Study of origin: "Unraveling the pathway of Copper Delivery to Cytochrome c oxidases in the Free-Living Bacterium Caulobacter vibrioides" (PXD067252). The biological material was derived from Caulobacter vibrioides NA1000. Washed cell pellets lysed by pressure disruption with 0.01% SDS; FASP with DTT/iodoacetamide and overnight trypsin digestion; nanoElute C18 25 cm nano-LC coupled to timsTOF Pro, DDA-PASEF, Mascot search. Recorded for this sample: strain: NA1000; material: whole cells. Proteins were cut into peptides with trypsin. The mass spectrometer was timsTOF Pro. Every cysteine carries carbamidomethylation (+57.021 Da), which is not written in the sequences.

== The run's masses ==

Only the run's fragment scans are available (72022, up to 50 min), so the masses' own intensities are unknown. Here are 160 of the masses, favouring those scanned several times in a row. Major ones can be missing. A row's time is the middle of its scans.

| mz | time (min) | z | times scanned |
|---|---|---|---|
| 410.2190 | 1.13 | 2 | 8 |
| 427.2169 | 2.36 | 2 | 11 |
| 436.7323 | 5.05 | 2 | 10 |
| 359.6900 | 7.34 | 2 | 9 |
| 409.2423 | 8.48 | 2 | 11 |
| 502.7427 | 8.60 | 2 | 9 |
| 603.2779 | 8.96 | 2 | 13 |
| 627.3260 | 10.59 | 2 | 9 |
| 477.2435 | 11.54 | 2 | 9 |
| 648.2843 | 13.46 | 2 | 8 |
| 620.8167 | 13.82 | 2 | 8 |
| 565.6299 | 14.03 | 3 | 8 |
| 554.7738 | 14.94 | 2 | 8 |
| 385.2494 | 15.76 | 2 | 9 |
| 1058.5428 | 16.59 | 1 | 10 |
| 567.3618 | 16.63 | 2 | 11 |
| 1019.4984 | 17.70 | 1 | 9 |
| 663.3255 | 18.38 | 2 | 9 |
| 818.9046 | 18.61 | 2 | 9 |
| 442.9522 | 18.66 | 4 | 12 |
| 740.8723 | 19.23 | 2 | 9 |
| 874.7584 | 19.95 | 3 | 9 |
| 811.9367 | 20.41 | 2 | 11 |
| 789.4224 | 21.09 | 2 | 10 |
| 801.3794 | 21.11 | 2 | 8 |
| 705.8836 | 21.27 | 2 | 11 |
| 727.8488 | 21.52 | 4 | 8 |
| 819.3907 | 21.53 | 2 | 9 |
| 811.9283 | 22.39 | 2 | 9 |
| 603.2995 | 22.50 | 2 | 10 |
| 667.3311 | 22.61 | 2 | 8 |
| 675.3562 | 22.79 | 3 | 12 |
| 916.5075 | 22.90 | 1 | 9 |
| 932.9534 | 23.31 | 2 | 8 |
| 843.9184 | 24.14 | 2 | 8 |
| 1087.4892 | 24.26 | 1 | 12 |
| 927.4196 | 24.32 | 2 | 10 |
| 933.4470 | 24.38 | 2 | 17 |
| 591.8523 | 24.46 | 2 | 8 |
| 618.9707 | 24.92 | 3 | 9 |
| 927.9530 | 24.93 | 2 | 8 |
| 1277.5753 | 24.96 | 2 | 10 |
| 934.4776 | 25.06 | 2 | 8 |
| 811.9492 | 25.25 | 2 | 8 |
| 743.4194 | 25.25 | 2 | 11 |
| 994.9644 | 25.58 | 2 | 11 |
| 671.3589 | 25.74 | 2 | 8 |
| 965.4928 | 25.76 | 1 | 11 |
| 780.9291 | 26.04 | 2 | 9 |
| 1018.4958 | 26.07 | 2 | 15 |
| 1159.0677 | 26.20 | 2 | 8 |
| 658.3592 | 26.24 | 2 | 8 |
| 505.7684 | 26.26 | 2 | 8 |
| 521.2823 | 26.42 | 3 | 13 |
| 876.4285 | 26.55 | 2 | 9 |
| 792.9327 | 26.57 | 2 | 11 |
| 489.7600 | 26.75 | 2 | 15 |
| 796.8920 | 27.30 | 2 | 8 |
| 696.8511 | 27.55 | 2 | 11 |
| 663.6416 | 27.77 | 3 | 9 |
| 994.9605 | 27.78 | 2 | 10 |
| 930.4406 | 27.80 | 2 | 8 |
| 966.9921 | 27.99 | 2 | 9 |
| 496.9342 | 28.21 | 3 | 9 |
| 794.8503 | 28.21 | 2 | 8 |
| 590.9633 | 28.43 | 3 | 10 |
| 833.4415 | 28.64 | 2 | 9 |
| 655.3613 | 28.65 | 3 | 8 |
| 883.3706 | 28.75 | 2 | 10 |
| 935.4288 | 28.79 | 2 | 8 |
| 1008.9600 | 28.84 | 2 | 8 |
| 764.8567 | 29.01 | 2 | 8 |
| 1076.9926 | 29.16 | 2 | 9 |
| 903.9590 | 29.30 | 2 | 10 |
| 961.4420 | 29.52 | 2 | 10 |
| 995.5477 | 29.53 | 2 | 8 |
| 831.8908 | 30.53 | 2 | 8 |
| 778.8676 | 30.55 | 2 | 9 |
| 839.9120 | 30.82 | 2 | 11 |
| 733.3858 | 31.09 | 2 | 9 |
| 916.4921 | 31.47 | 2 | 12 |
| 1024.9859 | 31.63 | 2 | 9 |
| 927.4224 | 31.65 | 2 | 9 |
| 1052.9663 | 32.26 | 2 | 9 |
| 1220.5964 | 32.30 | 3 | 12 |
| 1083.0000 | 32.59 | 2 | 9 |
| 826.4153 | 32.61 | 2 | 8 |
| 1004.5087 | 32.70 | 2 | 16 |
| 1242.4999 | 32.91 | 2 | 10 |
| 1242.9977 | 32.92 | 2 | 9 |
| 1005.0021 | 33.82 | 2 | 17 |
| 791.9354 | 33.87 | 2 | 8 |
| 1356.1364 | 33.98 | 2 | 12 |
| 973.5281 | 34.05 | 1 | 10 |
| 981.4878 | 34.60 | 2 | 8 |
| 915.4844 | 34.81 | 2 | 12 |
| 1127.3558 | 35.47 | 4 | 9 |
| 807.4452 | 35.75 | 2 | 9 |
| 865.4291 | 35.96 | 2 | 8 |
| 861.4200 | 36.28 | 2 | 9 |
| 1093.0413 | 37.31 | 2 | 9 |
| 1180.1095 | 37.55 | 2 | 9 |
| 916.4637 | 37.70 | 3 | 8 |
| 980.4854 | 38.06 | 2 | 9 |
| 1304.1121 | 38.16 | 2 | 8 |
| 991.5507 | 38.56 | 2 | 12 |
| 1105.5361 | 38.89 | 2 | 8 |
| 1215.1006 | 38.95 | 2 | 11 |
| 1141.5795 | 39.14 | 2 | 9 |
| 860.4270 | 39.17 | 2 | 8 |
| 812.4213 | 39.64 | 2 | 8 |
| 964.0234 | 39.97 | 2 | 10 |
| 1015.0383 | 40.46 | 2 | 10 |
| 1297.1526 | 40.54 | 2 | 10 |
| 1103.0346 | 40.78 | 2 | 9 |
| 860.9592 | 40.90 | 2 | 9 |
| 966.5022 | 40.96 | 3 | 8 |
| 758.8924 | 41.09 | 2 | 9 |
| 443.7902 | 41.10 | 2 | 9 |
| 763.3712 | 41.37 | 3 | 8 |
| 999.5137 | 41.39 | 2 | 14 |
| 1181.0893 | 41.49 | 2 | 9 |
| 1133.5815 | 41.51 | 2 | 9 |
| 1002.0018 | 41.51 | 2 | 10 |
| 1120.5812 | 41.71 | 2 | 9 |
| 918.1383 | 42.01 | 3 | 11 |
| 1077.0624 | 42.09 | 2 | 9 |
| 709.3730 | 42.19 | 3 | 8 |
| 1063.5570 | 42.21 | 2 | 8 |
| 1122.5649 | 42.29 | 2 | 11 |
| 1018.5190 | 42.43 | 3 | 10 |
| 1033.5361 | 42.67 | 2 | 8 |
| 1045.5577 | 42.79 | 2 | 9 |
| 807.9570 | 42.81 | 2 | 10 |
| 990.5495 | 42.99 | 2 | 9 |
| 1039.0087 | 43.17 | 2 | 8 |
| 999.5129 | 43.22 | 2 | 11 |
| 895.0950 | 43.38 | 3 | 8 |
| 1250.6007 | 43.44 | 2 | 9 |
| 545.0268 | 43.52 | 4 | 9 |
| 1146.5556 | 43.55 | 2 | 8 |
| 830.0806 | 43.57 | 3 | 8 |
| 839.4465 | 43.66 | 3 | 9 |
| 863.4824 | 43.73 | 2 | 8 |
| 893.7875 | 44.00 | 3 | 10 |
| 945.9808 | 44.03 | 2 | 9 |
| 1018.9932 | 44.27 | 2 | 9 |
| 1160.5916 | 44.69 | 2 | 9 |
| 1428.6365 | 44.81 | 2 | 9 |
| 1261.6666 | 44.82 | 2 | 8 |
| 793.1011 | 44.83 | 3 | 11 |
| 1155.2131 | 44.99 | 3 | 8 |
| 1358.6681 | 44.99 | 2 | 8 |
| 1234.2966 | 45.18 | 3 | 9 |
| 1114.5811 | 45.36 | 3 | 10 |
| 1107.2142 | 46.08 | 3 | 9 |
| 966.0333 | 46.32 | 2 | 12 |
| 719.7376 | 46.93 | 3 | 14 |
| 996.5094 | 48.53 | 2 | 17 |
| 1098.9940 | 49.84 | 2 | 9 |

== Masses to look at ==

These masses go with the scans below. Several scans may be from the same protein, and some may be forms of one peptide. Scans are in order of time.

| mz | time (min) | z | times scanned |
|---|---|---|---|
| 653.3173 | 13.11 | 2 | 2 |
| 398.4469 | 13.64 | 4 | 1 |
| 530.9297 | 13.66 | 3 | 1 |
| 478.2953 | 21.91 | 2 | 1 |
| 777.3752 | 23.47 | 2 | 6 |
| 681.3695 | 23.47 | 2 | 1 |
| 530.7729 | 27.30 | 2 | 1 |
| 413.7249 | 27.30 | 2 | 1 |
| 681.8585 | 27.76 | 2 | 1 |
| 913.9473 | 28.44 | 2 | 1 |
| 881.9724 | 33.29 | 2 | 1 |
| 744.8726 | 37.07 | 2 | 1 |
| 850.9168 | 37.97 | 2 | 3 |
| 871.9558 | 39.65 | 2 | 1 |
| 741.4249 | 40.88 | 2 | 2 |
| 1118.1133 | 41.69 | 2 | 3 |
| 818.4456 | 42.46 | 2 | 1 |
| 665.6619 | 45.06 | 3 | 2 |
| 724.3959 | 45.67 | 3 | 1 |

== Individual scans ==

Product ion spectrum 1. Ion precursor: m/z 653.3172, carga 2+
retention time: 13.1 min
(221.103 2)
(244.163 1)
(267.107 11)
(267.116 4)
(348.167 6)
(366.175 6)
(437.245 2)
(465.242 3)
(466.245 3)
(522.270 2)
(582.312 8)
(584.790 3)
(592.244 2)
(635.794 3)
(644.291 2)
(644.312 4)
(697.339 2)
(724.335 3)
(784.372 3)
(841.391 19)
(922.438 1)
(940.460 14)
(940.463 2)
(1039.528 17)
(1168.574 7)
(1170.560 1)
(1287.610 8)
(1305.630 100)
Labelled peaks: y6 582.312, y7 697.339, y8 784.372, y9 841.391, y10 940.460, y11 1039.528, y12 1168.574, y12^2+ 584.790, b2 267.107, b3 366.175, b4 465.242, b5 522.270, b7 724.335, b3-18 348.167, precursor-18^2+ 644.312, precursor 1305.630
ID: HEVVGSDGGHVGR (firm, 99%)
From: DUF2171 domain-containing protein (CCNA_01601, A0A0H3C7U6)

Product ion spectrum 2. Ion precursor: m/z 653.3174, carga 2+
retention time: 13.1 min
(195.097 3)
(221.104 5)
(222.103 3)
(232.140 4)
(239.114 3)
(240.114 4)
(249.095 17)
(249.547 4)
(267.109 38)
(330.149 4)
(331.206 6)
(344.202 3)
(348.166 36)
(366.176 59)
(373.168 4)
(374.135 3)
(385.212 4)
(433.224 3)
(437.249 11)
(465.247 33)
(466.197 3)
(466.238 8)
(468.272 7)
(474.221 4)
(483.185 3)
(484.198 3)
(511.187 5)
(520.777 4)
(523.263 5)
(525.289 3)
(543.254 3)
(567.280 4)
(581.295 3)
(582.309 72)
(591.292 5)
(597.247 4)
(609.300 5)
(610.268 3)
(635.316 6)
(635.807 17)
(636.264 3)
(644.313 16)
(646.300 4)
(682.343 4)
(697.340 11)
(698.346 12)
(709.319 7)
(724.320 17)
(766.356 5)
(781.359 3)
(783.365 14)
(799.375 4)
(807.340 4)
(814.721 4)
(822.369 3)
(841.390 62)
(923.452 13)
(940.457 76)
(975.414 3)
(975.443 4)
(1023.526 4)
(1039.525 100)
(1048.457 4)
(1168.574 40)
Same precursor as scan 1 and at about the same time. The peaks in common include that scan's b4, b7, y6, y7, y9, y10, y11 and y12.
Labelled peaks: y2 232.140, y3 331.206, y4 468.272, y5 525.289, y6 582.309, y7 697.340, y9 841.390, y10 940.457, y11 1039.525, y12 1168.574, b2 267.109, b3 366.176, b4 465.247, b6 609.300, b7 724.320, b8 781.359, b10 975.414, y8-18 766.356, b2-18 249.095, b3-18 348.166, b6-18 591.292, a2 239.114, a4 437.249, precursor-18^2+ 644.313
ID: HEVVGSDGGHVGR (firm, 99%)
From: DUF2171 domain-containing protein (CCNA_01601, A0A0H3C7U6)

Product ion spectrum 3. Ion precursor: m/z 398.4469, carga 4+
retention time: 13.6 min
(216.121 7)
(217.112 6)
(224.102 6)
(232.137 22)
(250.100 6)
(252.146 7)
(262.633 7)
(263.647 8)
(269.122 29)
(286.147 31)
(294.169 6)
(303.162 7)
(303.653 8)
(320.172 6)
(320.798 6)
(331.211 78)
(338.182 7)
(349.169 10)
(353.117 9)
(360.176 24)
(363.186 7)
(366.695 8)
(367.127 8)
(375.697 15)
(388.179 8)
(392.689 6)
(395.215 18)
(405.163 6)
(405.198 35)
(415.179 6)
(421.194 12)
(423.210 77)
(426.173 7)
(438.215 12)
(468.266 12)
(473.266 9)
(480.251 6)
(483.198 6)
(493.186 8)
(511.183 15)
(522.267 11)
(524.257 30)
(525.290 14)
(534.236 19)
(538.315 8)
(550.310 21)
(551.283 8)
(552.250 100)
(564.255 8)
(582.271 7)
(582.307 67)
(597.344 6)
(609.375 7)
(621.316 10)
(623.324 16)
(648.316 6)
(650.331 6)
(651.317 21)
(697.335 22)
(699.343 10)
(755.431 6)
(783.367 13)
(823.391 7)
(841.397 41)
Compared with scan 2, this peptide measures about 285.14 Da heavier. The peaks in common include scan 2's y2, y3, y4, y5, y6, y7 and y9. Shifted by that mass: scan 2's b2 to 552.250 (b4 here), b3 to 651.317 (b5 here).
Labelled peaks: y2 232.137, y3 331.211, y4 468.266, y5 525.290, y6 582.307, y7 697.335, y7^2+ 349.169, y8^2+ 392.689, y9 841.397, y9^2+ 421.194, b2 286.147, b3 423.210, b4 552.250, b5 651.317, b6^2+ 375.697, y9-18 823.391, b2-17 269.122, b3-18 405.198, b4-18 534.236, b6-18^2+ 366.695, a3 395.215, a4 524.257, a5 623.324, int(RH) 294.169
ID: ERHEVVGSDGGHVGR (firm, 99%)
From: DUF2171 domain-containing protein (CCNA_01601, A0A0H3C7U6)

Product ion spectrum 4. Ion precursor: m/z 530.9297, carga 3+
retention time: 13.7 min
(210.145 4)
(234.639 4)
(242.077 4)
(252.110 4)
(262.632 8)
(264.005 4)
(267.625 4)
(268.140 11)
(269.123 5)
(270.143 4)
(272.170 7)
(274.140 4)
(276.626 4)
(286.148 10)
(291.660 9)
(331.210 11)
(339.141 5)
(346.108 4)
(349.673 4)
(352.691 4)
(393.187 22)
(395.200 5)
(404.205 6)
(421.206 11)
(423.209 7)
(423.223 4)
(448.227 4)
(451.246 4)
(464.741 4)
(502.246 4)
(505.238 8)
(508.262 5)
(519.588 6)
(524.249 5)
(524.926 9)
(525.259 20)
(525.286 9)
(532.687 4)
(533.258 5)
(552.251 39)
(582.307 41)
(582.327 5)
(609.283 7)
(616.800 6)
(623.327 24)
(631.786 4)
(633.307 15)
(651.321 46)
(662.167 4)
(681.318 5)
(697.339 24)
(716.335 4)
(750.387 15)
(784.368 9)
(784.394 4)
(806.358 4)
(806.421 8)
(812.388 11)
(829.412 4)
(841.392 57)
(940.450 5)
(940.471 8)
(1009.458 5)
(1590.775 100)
The same neutral mass as scan 3, in a different charge state and at about the same time. The peaks in common include scan 3's b3, b4, b5, y3, y5, y6, y7 and y9.
Labelled peaks: y3 331.210, y4^2+ 234.639, y5 525.286, y6 582.307, y6^2+ 291.660, y7 697.339, y8 784.368, y9 841.392, y9^2+ 421.206, y10 940.450, b2 286.148, b3 423.209, b4 552.251, b4^2+ 276.626, b5 651.321, b6 750.387, b7^2+ 404.205, b9 1009.458, b9^2+ 505.238, y4-17 451.246, y5-17 508.262, b2-18 268.140, b2-17 269.123, b4-18^2+ 267.625, b5-18 633.307, b7-18^2+ 395.200, a5 623.327, precursor-18^3+ 524.926, precursor-17^3+ 525.259, precursor 1590.775, int(GGH) 252.110
ID: ERHEVVGSDGGHVGR (firm, 99%)
From: DUF2171 domain-containing protein (CCNA_01601, A0A0H3C7U6)

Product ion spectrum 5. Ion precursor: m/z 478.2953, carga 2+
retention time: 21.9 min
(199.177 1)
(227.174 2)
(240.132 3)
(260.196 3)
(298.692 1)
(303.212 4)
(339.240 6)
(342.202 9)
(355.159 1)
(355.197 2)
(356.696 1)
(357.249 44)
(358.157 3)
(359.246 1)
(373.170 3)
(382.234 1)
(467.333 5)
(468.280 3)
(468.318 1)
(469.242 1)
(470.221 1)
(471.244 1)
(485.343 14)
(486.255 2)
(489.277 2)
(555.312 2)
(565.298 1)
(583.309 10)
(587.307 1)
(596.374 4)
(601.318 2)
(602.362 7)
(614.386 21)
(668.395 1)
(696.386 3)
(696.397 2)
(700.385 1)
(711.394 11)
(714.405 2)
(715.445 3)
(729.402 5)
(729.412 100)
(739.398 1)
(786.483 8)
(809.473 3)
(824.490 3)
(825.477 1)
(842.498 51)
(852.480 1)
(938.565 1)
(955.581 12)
Labelled peaks: y2 260.196, y3 357.249, y4 485.343, y5 614.386, y6 729.412, y7 842.498, b2 227.174, b3 342.202, b4 471.244, b6 696.397, b7 809.473, y3-18 339.240, y4-18 467.333, y4-17 468.318, y5-18 596.374, y5-18^2+ 298.692, y6-17^2+ 356.696, y7-18 824.490, y7-17 825.477, a6 668.395, precursor 955.581, int(DEK-18) 355.159, int(EKP) 355.197, int(DEK) 373.170, int(EKPL) 468.280, int(DEKP) 470.221, int(LDEK) 486.255
ID: LLDEKPLK (firm, 99%)
From: 33 kDa chaperonin (hslO, B8GYL6)
Probably mixed in: AVAILADKR, charge 2, m/z 478.80; its peaks: y2 303.212, y4 489.277, y5 602.362, y6 715.445, y7 786.483

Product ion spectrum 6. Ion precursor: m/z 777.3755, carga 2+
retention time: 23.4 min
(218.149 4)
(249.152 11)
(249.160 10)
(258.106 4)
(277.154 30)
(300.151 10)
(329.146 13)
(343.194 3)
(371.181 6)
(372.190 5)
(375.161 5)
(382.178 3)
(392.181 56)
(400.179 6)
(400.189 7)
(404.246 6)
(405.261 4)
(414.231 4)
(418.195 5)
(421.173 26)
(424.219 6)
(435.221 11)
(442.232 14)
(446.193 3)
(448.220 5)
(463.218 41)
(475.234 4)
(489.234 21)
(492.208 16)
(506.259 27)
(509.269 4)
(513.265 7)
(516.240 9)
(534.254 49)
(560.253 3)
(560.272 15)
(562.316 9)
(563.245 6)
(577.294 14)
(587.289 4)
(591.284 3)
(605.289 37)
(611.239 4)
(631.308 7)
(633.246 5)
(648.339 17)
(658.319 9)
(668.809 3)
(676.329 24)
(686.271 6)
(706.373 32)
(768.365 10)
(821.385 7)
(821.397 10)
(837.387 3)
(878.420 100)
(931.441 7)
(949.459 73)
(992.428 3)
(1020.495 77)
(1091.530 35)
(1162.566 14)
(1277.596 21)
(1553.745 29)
Labelled peaks: y9 1091.530, y10 1162.566, b3 392.181, b4 463.218, b7 821.385, a4 435.221, precursor-18^2+ 768.365, precursor 1553.745
ID: YDLACVVGLEQMR (fair, 80%); or YLDACVVGLEQMR (speculative, 10%)
From: Acetyl-CoA acetyltransferase (B7Z12_21900, A0A258CP48), if the peptide is right

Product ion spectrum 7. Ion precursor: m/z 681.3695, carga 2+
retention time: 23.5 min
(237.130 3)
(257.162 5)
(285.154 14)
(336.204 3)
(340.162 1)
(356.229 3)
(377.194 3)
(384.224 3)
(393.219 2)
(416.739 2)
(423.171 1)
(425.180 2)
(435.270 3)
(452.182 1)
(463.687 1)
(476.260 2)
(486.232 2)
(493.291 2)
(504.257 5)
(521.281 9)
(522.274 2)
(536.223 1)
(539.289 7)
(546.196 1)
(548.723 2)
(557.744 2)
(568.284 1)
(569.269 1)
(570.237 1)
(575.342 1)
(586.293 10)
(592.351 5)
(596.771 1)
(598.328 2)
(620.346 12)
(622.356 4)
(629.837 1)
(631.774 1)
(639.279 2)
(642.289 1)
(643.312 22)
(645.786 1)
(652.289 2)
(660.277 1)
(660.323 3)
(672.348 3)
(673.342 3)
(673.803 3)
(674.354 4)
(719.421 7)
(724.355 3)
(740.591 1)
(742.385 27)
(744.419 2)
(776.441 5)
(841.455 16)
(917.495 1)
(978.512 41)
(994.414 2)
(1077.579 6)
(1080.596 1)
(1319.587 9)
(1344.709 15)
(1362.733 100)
Labelled peaks: y5 586.293, y6 643.312, y7 742.385, y8 841.455, y9 978.512, y10 1077.579, y10^2+ 539.289, b3 285.154, b4 384.224, b5 521.281, b6 620.346, b7 719.421, b8 776.441, y5-18 568.284, y5-17 569.269, b5-17 504.257, a3 257.162, a4 356.229, a5 493.291, int(VHV) 336.204, int(VHVV) 435.270
ID: NGIVHVVGPEQGR (firm, 99%)
From: 3-isopropylmalate dehydratase large subunit (leuC, B8GY66)

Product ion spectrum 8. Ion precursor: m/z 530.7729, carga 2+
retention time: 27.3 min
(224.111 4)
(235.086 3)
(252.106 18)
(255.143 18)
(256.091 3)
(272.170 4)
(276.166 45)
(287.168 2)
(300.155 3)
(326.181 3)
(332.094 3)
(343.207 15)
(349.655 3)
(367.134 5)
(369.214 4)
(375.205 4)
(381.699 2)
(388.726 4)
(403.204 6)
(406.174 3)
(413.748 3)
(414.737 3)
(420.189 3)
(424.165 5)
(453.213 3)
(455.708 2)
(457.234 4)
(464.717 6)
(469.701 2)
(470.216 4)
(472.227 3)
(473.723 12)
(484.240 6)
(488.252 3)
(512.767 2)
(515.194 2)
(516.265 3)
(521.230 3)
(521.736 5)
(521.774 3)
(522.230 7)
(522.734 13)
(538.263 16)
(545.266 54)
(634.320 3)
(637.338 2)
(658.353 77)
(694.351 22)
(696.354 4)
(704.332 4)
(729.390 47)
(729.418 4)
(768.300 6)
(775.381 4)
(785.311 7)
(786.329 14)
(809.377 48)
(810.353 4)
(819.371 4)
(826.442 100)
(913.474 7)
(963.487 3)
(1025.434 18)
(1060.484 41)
Labelled peaks: y2 272.170, y3 343.207, y5 545.266, y6 658.353, y7 729.390, y8 826.442, y9 913.474, y9^2+ 457.234, b4 403.204, y2-17 255.143, y3-17 326.181, a4 375.205, precursor-18^2+ 521.774, int(SPAL) 369.214, int(PALSD) 484.240
ID: FSPALSDAPR (firm, 99%)
From: Protein FlbA (flbA, P21296)

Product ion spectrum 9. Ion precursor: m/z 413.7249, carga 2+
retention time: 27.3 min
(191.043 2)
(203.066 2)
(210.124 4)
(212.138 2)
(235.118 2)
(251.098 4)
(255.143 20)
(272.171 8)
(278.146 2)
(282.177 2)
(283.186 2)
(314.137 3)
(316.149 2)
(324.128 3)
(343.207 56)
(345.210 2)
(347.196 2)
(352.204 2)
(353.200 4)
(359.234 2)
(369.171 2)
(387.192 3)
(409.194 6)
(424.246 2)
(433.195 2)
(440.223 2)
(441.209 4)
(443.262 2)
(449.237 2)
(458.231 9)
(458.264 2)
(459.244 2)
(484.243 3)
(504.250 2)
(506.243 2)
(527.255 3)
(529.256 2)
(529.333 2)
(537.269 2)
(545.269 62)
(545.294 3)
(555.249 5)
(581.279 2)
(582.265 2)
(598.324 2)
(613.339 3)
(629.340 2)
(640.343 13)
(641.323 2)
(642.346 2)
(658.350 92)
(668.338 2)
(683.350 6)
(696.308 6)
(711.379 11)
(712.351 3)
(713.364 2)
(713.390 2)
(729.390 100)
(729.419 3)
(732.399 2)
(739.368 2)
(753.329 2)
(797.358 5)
Against scan 8, the neutral mass is about 234.10 Da lighter. Recurring here: that scan's y2, y3, y5, y6 and y7.
Labelled peaks: y2 272.171, y3 343.207, y4 458.231, y5 545.269, y6 658.350, y7 729.390, b3 282.177, b5 484.243, y2-17 255.143, y4-18 440.223, y4-17 441.209, y5-18 527.255, y6-18 640.343, y6-17 641.323, y7-18 711.379, y7-17 712.351, b6-18 537.269, int(SD) 203.066, int(LSD) 316.149
ID: PALSDAPR (firm, 99%)
From: Protein FlbA (flbA, P21296)

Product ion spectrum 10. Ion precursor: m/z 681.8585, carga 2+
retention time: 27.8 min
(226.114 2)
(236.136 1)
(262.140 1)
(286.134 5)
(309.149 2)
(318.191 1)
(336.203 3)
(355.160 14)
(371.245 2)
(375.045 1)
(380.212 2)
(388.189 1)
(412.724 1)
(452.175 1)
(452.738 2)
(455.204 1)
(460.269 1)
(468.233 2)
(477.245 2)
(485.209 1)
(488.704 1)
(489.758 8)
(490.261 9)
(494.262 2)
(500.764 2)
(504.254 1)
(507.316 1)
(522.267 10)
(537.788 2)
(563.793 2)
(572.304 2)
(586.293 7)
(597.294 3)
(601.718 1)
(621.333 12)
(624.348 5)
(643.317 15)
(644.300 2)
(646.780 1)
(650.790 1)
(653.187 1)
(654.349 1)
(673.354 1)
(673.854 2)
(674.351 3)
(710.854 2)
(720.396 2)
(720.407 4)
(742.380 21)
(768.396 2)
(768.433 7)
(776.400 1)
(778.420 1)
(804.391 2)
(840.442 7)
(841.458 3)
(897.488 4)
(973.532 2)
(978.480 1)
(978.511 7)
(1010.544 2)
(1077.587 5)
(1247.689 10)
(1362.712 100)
Compared with scan 7, the neutral mass is about 0.98 Da heavier. Shared peaks include scan 7's y5, y6, y7, y8, y9 and y10. Shifted by that mass: scan 7's b5 to 522.267, b6 to 621.333, b7 to 720.407.
Labelled peaks: y5 586.293, y6 643.317, y7 742.380, y8 841.458, y9 978.511, y9^2+ 489.758, y10 1077.587, y12 1247.689, y12^2+ 624.348, b5 522.267, b6 621.333, b7 720.407, y8-17^2+ 412.724, b5-18 504.254, b8-18^2+ 380.212, precursor-17^2+ 673.354, precursor 1362.712, int(VHV) 336.203, int(PEQ) 355.160, y9^2+ iso1 490.261
ID: N[Deamidated]GIVHVVGPEQGR (firm, 99%)
From: 3-isopropylmalate dehydratase large subunit (leuC, B8GY66)

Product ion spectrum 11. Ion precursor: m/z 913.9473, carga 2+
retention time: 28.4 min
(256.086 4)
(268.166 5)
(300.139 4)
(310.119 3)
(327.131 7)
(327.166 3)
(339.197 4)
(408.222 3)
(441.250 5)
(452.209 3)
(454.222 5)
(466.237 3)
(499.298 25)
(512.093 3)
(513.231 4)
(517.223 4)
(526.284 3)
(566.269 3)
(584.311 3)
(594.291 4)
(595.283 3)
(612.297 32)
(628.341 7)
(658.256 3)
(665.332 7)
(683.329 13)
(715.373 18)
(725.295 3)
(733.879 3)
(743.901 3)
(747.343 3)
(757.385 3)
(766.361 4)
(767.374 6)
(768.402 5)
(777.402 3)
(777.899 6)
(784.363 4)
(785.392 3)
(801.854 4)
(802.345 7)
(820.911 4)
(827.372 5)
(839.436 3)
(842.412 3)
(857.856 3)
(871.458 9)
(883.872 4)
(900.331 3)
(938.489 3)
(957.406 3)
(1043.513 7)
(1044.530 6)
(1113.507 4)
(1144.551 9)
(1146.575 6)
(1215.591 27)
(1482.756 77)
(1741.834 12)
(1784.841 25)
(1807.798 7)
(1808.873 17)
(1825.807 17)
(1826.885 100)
Labelled peaks: y4 499.298, y5 628.341, y6 715.373, y8 871.458, y10 1043.513, y11 1144.551, y12 1215.591, y15 1482.756, y16^2+ 777.402, y17^2+ 820.911, b6 513.231, b7 612.297, b8 683.329, y16-18^2+ 768.402, b4-18 327.131, b7-18 594.291, b8-18 665.332, b9-18 766.361, precursor 1826.885, int(PAV) 268.166, int(SAPA) 327.166, y16^2+ iso1 777.899
ID: GESAPAVATGDGVSEPLNR (firm, 99%)
From: Outer membrane protein A (CCNA_02938, A0A0H3CBU1)

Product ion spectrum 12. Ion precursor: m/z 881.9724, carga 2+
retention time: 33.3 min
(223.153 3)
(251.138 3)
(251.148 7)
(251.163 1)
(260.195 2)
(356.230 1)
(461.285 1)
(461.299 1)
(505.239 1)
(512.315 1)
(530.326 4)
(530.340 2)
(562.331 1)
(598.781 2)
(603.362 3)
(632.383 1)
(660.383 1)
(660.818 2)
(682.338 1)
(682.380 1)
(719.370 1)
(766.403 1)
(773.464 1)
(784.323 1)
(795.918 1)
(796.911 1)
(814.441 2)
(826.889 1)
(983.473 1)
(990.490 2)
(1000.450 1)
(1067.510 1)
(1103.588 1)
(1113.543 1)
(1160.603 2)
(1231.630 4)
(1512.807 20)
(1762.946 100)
Labelled peaks: y2 260.195, y6 530.326, y12 990.490, y13 1103.588, y14 1160.603, y15 1231.630, y18 1512.807, b2 251.148, b4 461.285, b6 603.362, b7 660.383, b8 773.464, a2 223.153, precursor 1762.946
ID: HLPIAAGLGGGSSDAGAALK (good, 90%)
From: 4-diphosphocytidyl-2-C-methyl-D-erythritol kinase (ispE, B8H510)

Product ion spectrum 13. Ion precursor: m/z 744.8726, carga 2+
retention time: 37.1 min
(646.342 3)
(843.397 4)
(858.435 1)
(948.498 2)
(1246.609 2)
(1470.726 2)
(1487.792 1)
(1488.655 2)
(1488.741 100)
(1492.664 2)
Labelled peaks: y4 646.342, y6 858.435, y9 1246.609, b7 843.397, precursor 1488.741
ID: LETMRPDWWVR (good, 90%)
From: 4-diphosphocytidyl-2-C-methyl-D-erythritol kinase (ispE, B8H510)

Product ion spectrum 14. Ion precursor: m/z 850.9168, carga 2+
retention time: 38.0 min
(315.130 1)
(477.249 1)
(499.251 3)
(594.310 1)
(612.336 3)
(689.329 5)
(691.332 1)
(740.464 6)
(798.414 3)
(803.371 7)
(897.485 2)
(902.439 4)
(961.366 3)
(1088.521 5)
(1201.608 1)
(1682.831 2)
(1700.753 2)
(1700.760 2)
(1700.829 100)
Labelled peaks: y6 740.464, b9 961.366, y8-17^2+ 477.249, precursor 1700.829
ID: AREEGMGDDPLEILR (tentative, 60%)
From: Nicotinate-nucleotide--dimethylbenzimidazole phosphoribosyltransferase (CCNA_01367, A0A0H3C745), if the peptide is right
Probably mixed in: LAGEQLWVNPDCGLK, charge 2, m/z 850.42; its peaks: b5 499.251, b6 612.336, y6 689.329, b7 798.414, y7 803.371, b8 897.485, y8 902.439, y9 1088.521, y10 1201.608

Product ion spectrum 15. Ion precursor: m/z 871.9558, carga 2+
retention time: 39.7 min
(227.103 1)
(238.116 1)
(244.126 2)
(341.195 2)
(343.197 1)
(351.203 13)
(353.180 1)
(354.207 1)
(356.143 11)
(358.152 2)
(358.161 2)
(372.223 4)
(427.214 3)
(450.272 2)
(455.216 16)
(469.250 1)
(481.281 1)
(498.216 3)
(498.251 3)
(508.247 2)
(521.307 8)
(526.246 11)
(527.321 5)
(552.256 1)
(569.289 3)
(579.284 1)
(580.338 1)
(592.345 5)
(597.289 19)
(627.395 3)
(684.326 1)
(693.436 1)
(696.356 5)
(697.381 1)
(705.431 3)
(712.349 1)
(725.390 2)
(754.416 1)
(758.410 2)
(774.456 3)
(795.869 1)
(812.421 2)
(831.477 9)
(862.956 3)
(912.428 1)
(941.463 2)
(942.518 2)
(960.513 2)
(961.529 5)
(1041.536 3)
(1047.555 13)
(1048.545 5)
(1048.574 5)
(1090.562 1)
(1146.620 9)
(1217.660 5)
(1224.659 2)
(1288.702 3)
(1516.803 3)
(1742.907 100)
Labelled peaks: y4 372.223, y6 627.395, y7 774.456, y8 831.477, y9 960.513, y10 1047.555, y11 1146.620, y12 1217.660, y13 1288.702, y15 1516.803, b2 227.103, b3 356.143, b4 455.216, b5 526.246, b6 597.289, b7 696.356, b9 912.428, y9-18 942.518, b5-18 508.247, b6-18 579.284, a4 427.214, a5 498.251, a6 569.289, precursor-18^2+ 862.956, precursor 1742.907, int(EEV) 358.161
ID: PEEVAAVSEGFVRPGAK (firm, 99%)
From: 33 kDa chaperonin (hslO, B8GYL6)

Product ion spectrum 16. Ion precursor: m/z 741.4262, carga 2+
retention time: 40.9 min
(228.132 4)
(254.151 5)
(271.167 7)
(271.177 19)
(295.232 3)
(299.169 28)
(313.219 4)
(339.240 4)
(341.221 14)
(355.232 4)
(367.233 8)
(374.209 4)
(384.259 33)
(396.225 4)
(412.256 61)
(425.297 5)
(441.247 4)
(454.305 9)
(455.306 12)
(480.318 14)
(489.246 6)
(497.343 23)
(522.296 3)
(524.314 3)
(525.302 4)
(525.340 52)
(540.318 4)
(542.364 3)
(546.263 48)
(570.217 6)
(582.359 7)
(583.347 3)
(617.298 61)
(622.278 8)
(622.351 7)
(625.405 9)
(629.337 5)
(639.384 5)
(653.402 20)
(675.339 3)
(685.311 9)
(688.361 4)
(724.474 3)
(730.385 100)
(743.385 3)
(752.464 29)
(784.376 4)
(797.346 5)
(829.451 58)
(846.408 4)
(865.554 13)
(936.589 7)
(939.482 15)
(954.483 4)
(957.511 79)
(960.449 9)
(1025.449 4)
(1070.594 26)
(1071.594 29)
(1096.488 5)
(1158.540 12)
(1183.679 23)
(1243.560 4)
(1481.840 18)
Labelled peaks: y3 374.209, y4 489.246, y5 546.263, y6 617.298, y7 730.385, y8 829.451, y9 957.511, y10 1070.594, y11 1183.679, b4 299.169, b5 412.256, b6 525.340, b7 653.402, b8 752.464, b9 865.554, b10 936.589, a4 271.177, a5 384.259, a6 497.343, a7 625.405, a8 724.474, precursor 1481.840, int(QV) 228.132, int(IQV) 341.221, int(LIQ) 355.232, int(LIQV) 454.305, y10 iso1 1071.594
ID: AGGILIQVIAGDQAR (firm, 99%)
From: 33 kDa chaperonin (hslO, B8GYL6)

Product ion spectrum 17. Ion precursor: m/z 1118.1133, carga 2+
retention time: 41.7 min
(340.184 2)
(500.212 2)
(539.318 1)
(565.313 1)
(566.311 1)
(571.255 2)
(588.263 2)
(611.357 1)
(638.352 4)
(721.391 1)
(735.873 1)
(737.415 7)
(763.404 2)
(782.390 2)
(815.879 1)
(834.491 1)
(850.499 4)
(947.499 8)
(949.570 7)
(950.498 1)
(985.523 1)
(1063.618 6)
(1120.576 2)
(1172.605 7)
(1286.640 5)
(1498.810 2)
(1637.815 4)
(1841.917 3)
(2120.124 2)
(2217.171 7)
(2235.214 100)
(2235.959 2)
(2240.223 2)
Labelled peaks: y5 565.313, y7 763.404, y9 947.499, y12 1172.605, y13 1286.640, y15 1498.810, b3 340.184, b6 638.352, b7 737.415, b8 850.499, b9 949.570, b10 1063.618, precursor 2235.214
ID: LPELNAVLVNPGAPSPTGAVYR (good, 90%)
From: 4-diphosphocytidyl-2-C-methyl-D-erythritol kinase (ispE, B8H510)

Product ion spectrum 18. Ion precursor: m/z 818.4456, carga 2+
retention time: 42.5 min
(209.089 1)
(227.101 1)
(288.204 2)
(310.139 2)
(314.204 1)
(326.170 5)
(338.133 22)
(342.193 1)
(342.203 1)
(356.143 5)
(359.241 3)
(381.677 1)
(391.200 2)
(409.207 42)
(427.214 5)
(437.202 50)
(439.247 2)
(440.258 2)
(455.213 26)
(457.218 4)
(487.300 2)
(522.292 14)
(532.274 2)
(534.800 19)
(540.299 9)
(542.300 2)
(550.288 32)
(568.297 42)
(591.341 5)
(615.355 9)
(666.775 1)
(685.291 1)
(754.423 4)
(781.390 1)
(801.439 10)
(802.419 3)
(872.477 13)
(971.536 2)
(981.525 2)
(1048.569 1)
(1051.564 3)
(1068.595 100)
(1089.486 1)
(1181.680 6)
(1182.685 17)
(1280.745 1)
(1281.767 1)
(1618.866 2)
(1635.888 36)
Labelled peaks: y2 288.204, y3 359.241, y4 487.300, y5 615.355, y6 801.439, y7 872.477, y8 971.536, y9 1068.595, y9^2+ 534.800, y10 1181.680, y10^2+ 591.341, y11 1280.745, b2 227.101, b3 356.143, b4 455.213, b5 568.297, y9-17 1051.564, b2-18 209.089, b3-18 338.133, b4-18 437.202, b5-18 550.288, a5 540.299, precursor 1635.888, int(PEV) 326.170, int(EVI) 342.203
ID: EPEVIPVAWQQALR (firm, 99%)
From: Transmembrane protein (PGPGW) (CCNA_03461, A0A0H3CBN4)

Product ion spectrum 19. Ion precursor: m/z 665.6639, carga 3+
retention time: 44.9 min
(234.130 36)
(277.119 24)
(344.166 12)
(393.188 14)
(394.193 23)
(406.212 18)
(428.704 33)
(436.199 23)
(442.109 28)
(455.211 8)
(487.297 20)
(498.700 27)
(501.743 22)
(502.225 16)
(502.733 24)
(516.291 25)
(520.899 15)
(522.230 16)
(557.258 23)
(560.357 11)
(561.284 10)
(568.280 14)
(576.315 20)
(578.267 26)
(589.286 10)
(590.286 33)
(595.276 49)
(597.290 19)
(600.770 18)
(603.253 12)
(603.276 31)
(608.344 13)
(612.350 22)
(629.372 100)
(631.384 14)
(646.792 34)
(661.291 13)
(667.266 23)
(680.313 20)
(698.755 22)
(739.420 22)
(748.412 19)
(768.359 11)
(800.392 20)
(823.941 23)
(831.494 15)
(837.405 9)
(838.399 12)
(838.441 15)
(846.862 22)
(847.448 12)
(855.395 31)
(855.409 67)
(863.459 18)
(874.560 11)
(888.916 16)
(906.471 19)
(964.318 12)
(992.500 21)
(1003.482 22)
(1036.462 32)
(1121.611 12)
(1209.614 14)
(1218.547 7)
Labelled peaks: none
ID: no confident match

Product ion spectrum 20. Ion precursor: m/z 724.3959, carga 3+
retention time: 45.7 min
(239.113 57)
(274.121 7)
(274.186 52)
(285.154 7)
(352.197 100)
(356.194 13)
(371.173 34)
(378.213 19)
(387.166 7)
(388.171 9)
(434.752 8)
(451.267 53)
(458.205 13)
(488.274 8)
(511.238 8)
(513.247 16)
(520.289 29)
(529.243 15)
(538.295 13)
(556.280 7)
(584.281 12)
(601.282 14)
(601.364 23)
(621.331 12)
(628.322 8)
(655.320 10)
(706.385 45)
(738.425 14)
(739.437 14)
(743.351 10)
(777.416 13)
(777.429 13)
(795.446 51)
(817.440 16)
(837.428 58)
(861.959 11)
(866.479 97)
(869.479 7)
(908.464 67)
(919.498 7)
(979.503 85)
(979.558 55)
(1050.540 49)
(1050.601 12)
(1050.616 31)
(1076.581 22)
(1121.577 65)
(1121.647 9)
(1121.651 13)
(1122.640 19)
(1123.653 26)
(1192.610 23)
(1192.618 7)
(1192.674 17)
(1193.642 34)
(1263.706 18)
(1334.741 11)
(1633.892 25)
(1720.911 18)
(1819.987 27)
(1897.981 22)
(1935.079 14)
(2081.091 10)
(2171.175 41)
Labelled peaks: y2 274.186, y4 488.274, y5 601.364, y6 738.425, y7 795.446, y8 866.479, y9 979.558, y10 1050.601, y11 1121.647, y12 1192.674, y13 1263.706, y14 1334.741, y17 1633.892, y17^2+ 817.440, y18 1720.911, y19 1819.987, b2 239.113, b3 352.197, b4 451.267, b5 538.295, b7 706.385, b8 837.428, b9 908.464, b10 979.503, b11 1050.540, b12 1121.577, b13 1192.610, b20 1897.981, y7-18 777.429, b5-18 520.289, precursor 2171.175, int(AMA) 274.121, int(AAAA) 285.154, int(PAMA) 371.173, int(SPAM) 387.166, int(PAMAAA) 513.247
ID: THLVSPAMAAAAAIAGHLVDVR (firm, 99%)
From: 3-isopropylmalate dehydratase large subunit (leuC, B8GY66)

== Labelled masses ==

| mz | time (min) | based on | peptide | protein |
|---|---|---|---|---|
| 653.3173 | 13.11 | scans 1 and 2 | HEVVGSDGGHVGR | DUF2171 domain-containing protein (A0A0H3C7U6) |
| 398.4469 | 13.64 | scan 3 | ERHEVVGSDGGHVGR | DUF2171 domain-containing protein (A0A0H3C7U6) |
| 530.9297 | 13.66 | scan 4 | ERHEVVGSDGGHVGR | DUF2171 domain-containing protein (A0A0H3C7U6) |
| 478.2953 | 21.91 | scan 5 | LLDEKPLK | hslO |
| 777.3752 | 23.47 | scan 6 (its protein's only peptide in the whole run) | YDLACVVGLEQMR (uncertain) | Acetyl-CoA acetyltransferase (A0A258CP48), if the peptide is right (rests on one peptide) |
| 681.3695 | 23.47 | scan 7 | NGIVHVVGPEQGR | leuC |
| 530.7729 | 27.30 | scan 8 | FSPALSDAPR | flbA |
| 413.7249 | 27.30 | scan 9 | PALSDAPR | flbA |
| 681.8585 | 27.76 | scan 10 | N[Deamidated]GIVHVVGPEQGR | leuC |
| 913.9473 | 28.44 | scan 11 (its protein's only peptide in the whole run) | GESAPAVATGDGVSEPLNR | Outer membrane protein A (A0A0H3CBU1) (rests on one peptide) |
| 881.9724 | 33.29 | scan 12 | HLPIAAGLGGGSSDAGAALK | ispE |
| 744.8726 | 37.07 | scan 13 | LETMRPDWWVR | ispE |
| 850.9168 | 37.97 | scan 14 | AREEGMGDDPLEILR (uncertain) | Nicotinate-nucleotide--dimethylbenzimidazole phosphoribosyltransferase (A0A0H3C745), if the peptide is right |
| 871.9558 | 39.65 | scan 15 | PEEVAAVSEGFVRPGAK | hslO |
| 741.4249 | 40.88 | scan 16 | AGGILIQVIAGDQAR | hslO |
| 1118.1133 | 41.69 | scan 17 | LPELNAVLVNPGAPSPTGAVYR | ispE |
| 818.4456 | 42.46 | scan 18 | EPEVIPVAWQQALR | Transmembrane protein (PGPGW) (A0A0H3CBN4) |
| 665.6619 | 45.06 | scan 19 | not assigned | - |
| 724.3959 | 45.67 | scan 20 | THLVSPAMAAAAAIAGHLVDVR | leuC |

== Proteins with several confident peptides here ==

- Scans 1, 2, 3 and 4: 2 peptides of DUF2171 domain-containing protein (CCNA_01601, A0A0H3C7U6). These scans cover residues 9-23 of its 78 residues.
- Scans 5, 15 and 16: 3 peptides of 33 kDa chaperonin (hslO, B8GYL6). These scans cover residues 104-120, 187-201 and 245-252 of its 302 residues.
- Scans 7, 10 and 20: 2 peptides of 3-isopropylmalate dehydratase large subunit (leuC, B8GY66). These scans cover residues 108-120 and 450-471 of its 479 residues.
- Scans 8 and 9: 2 peptides of Protein FlbA (flbA, P21296). These scans cover residues 291-300 of its 596 residues.
- Scans 12, 13 and 17: 3 peptides of 4-diphosphocytidyl-2-C-methyl-D-erythritol kinase (ispE, B8H510). These scans cover residues 94-113, 163-184 and 275-285 of its 290 residues.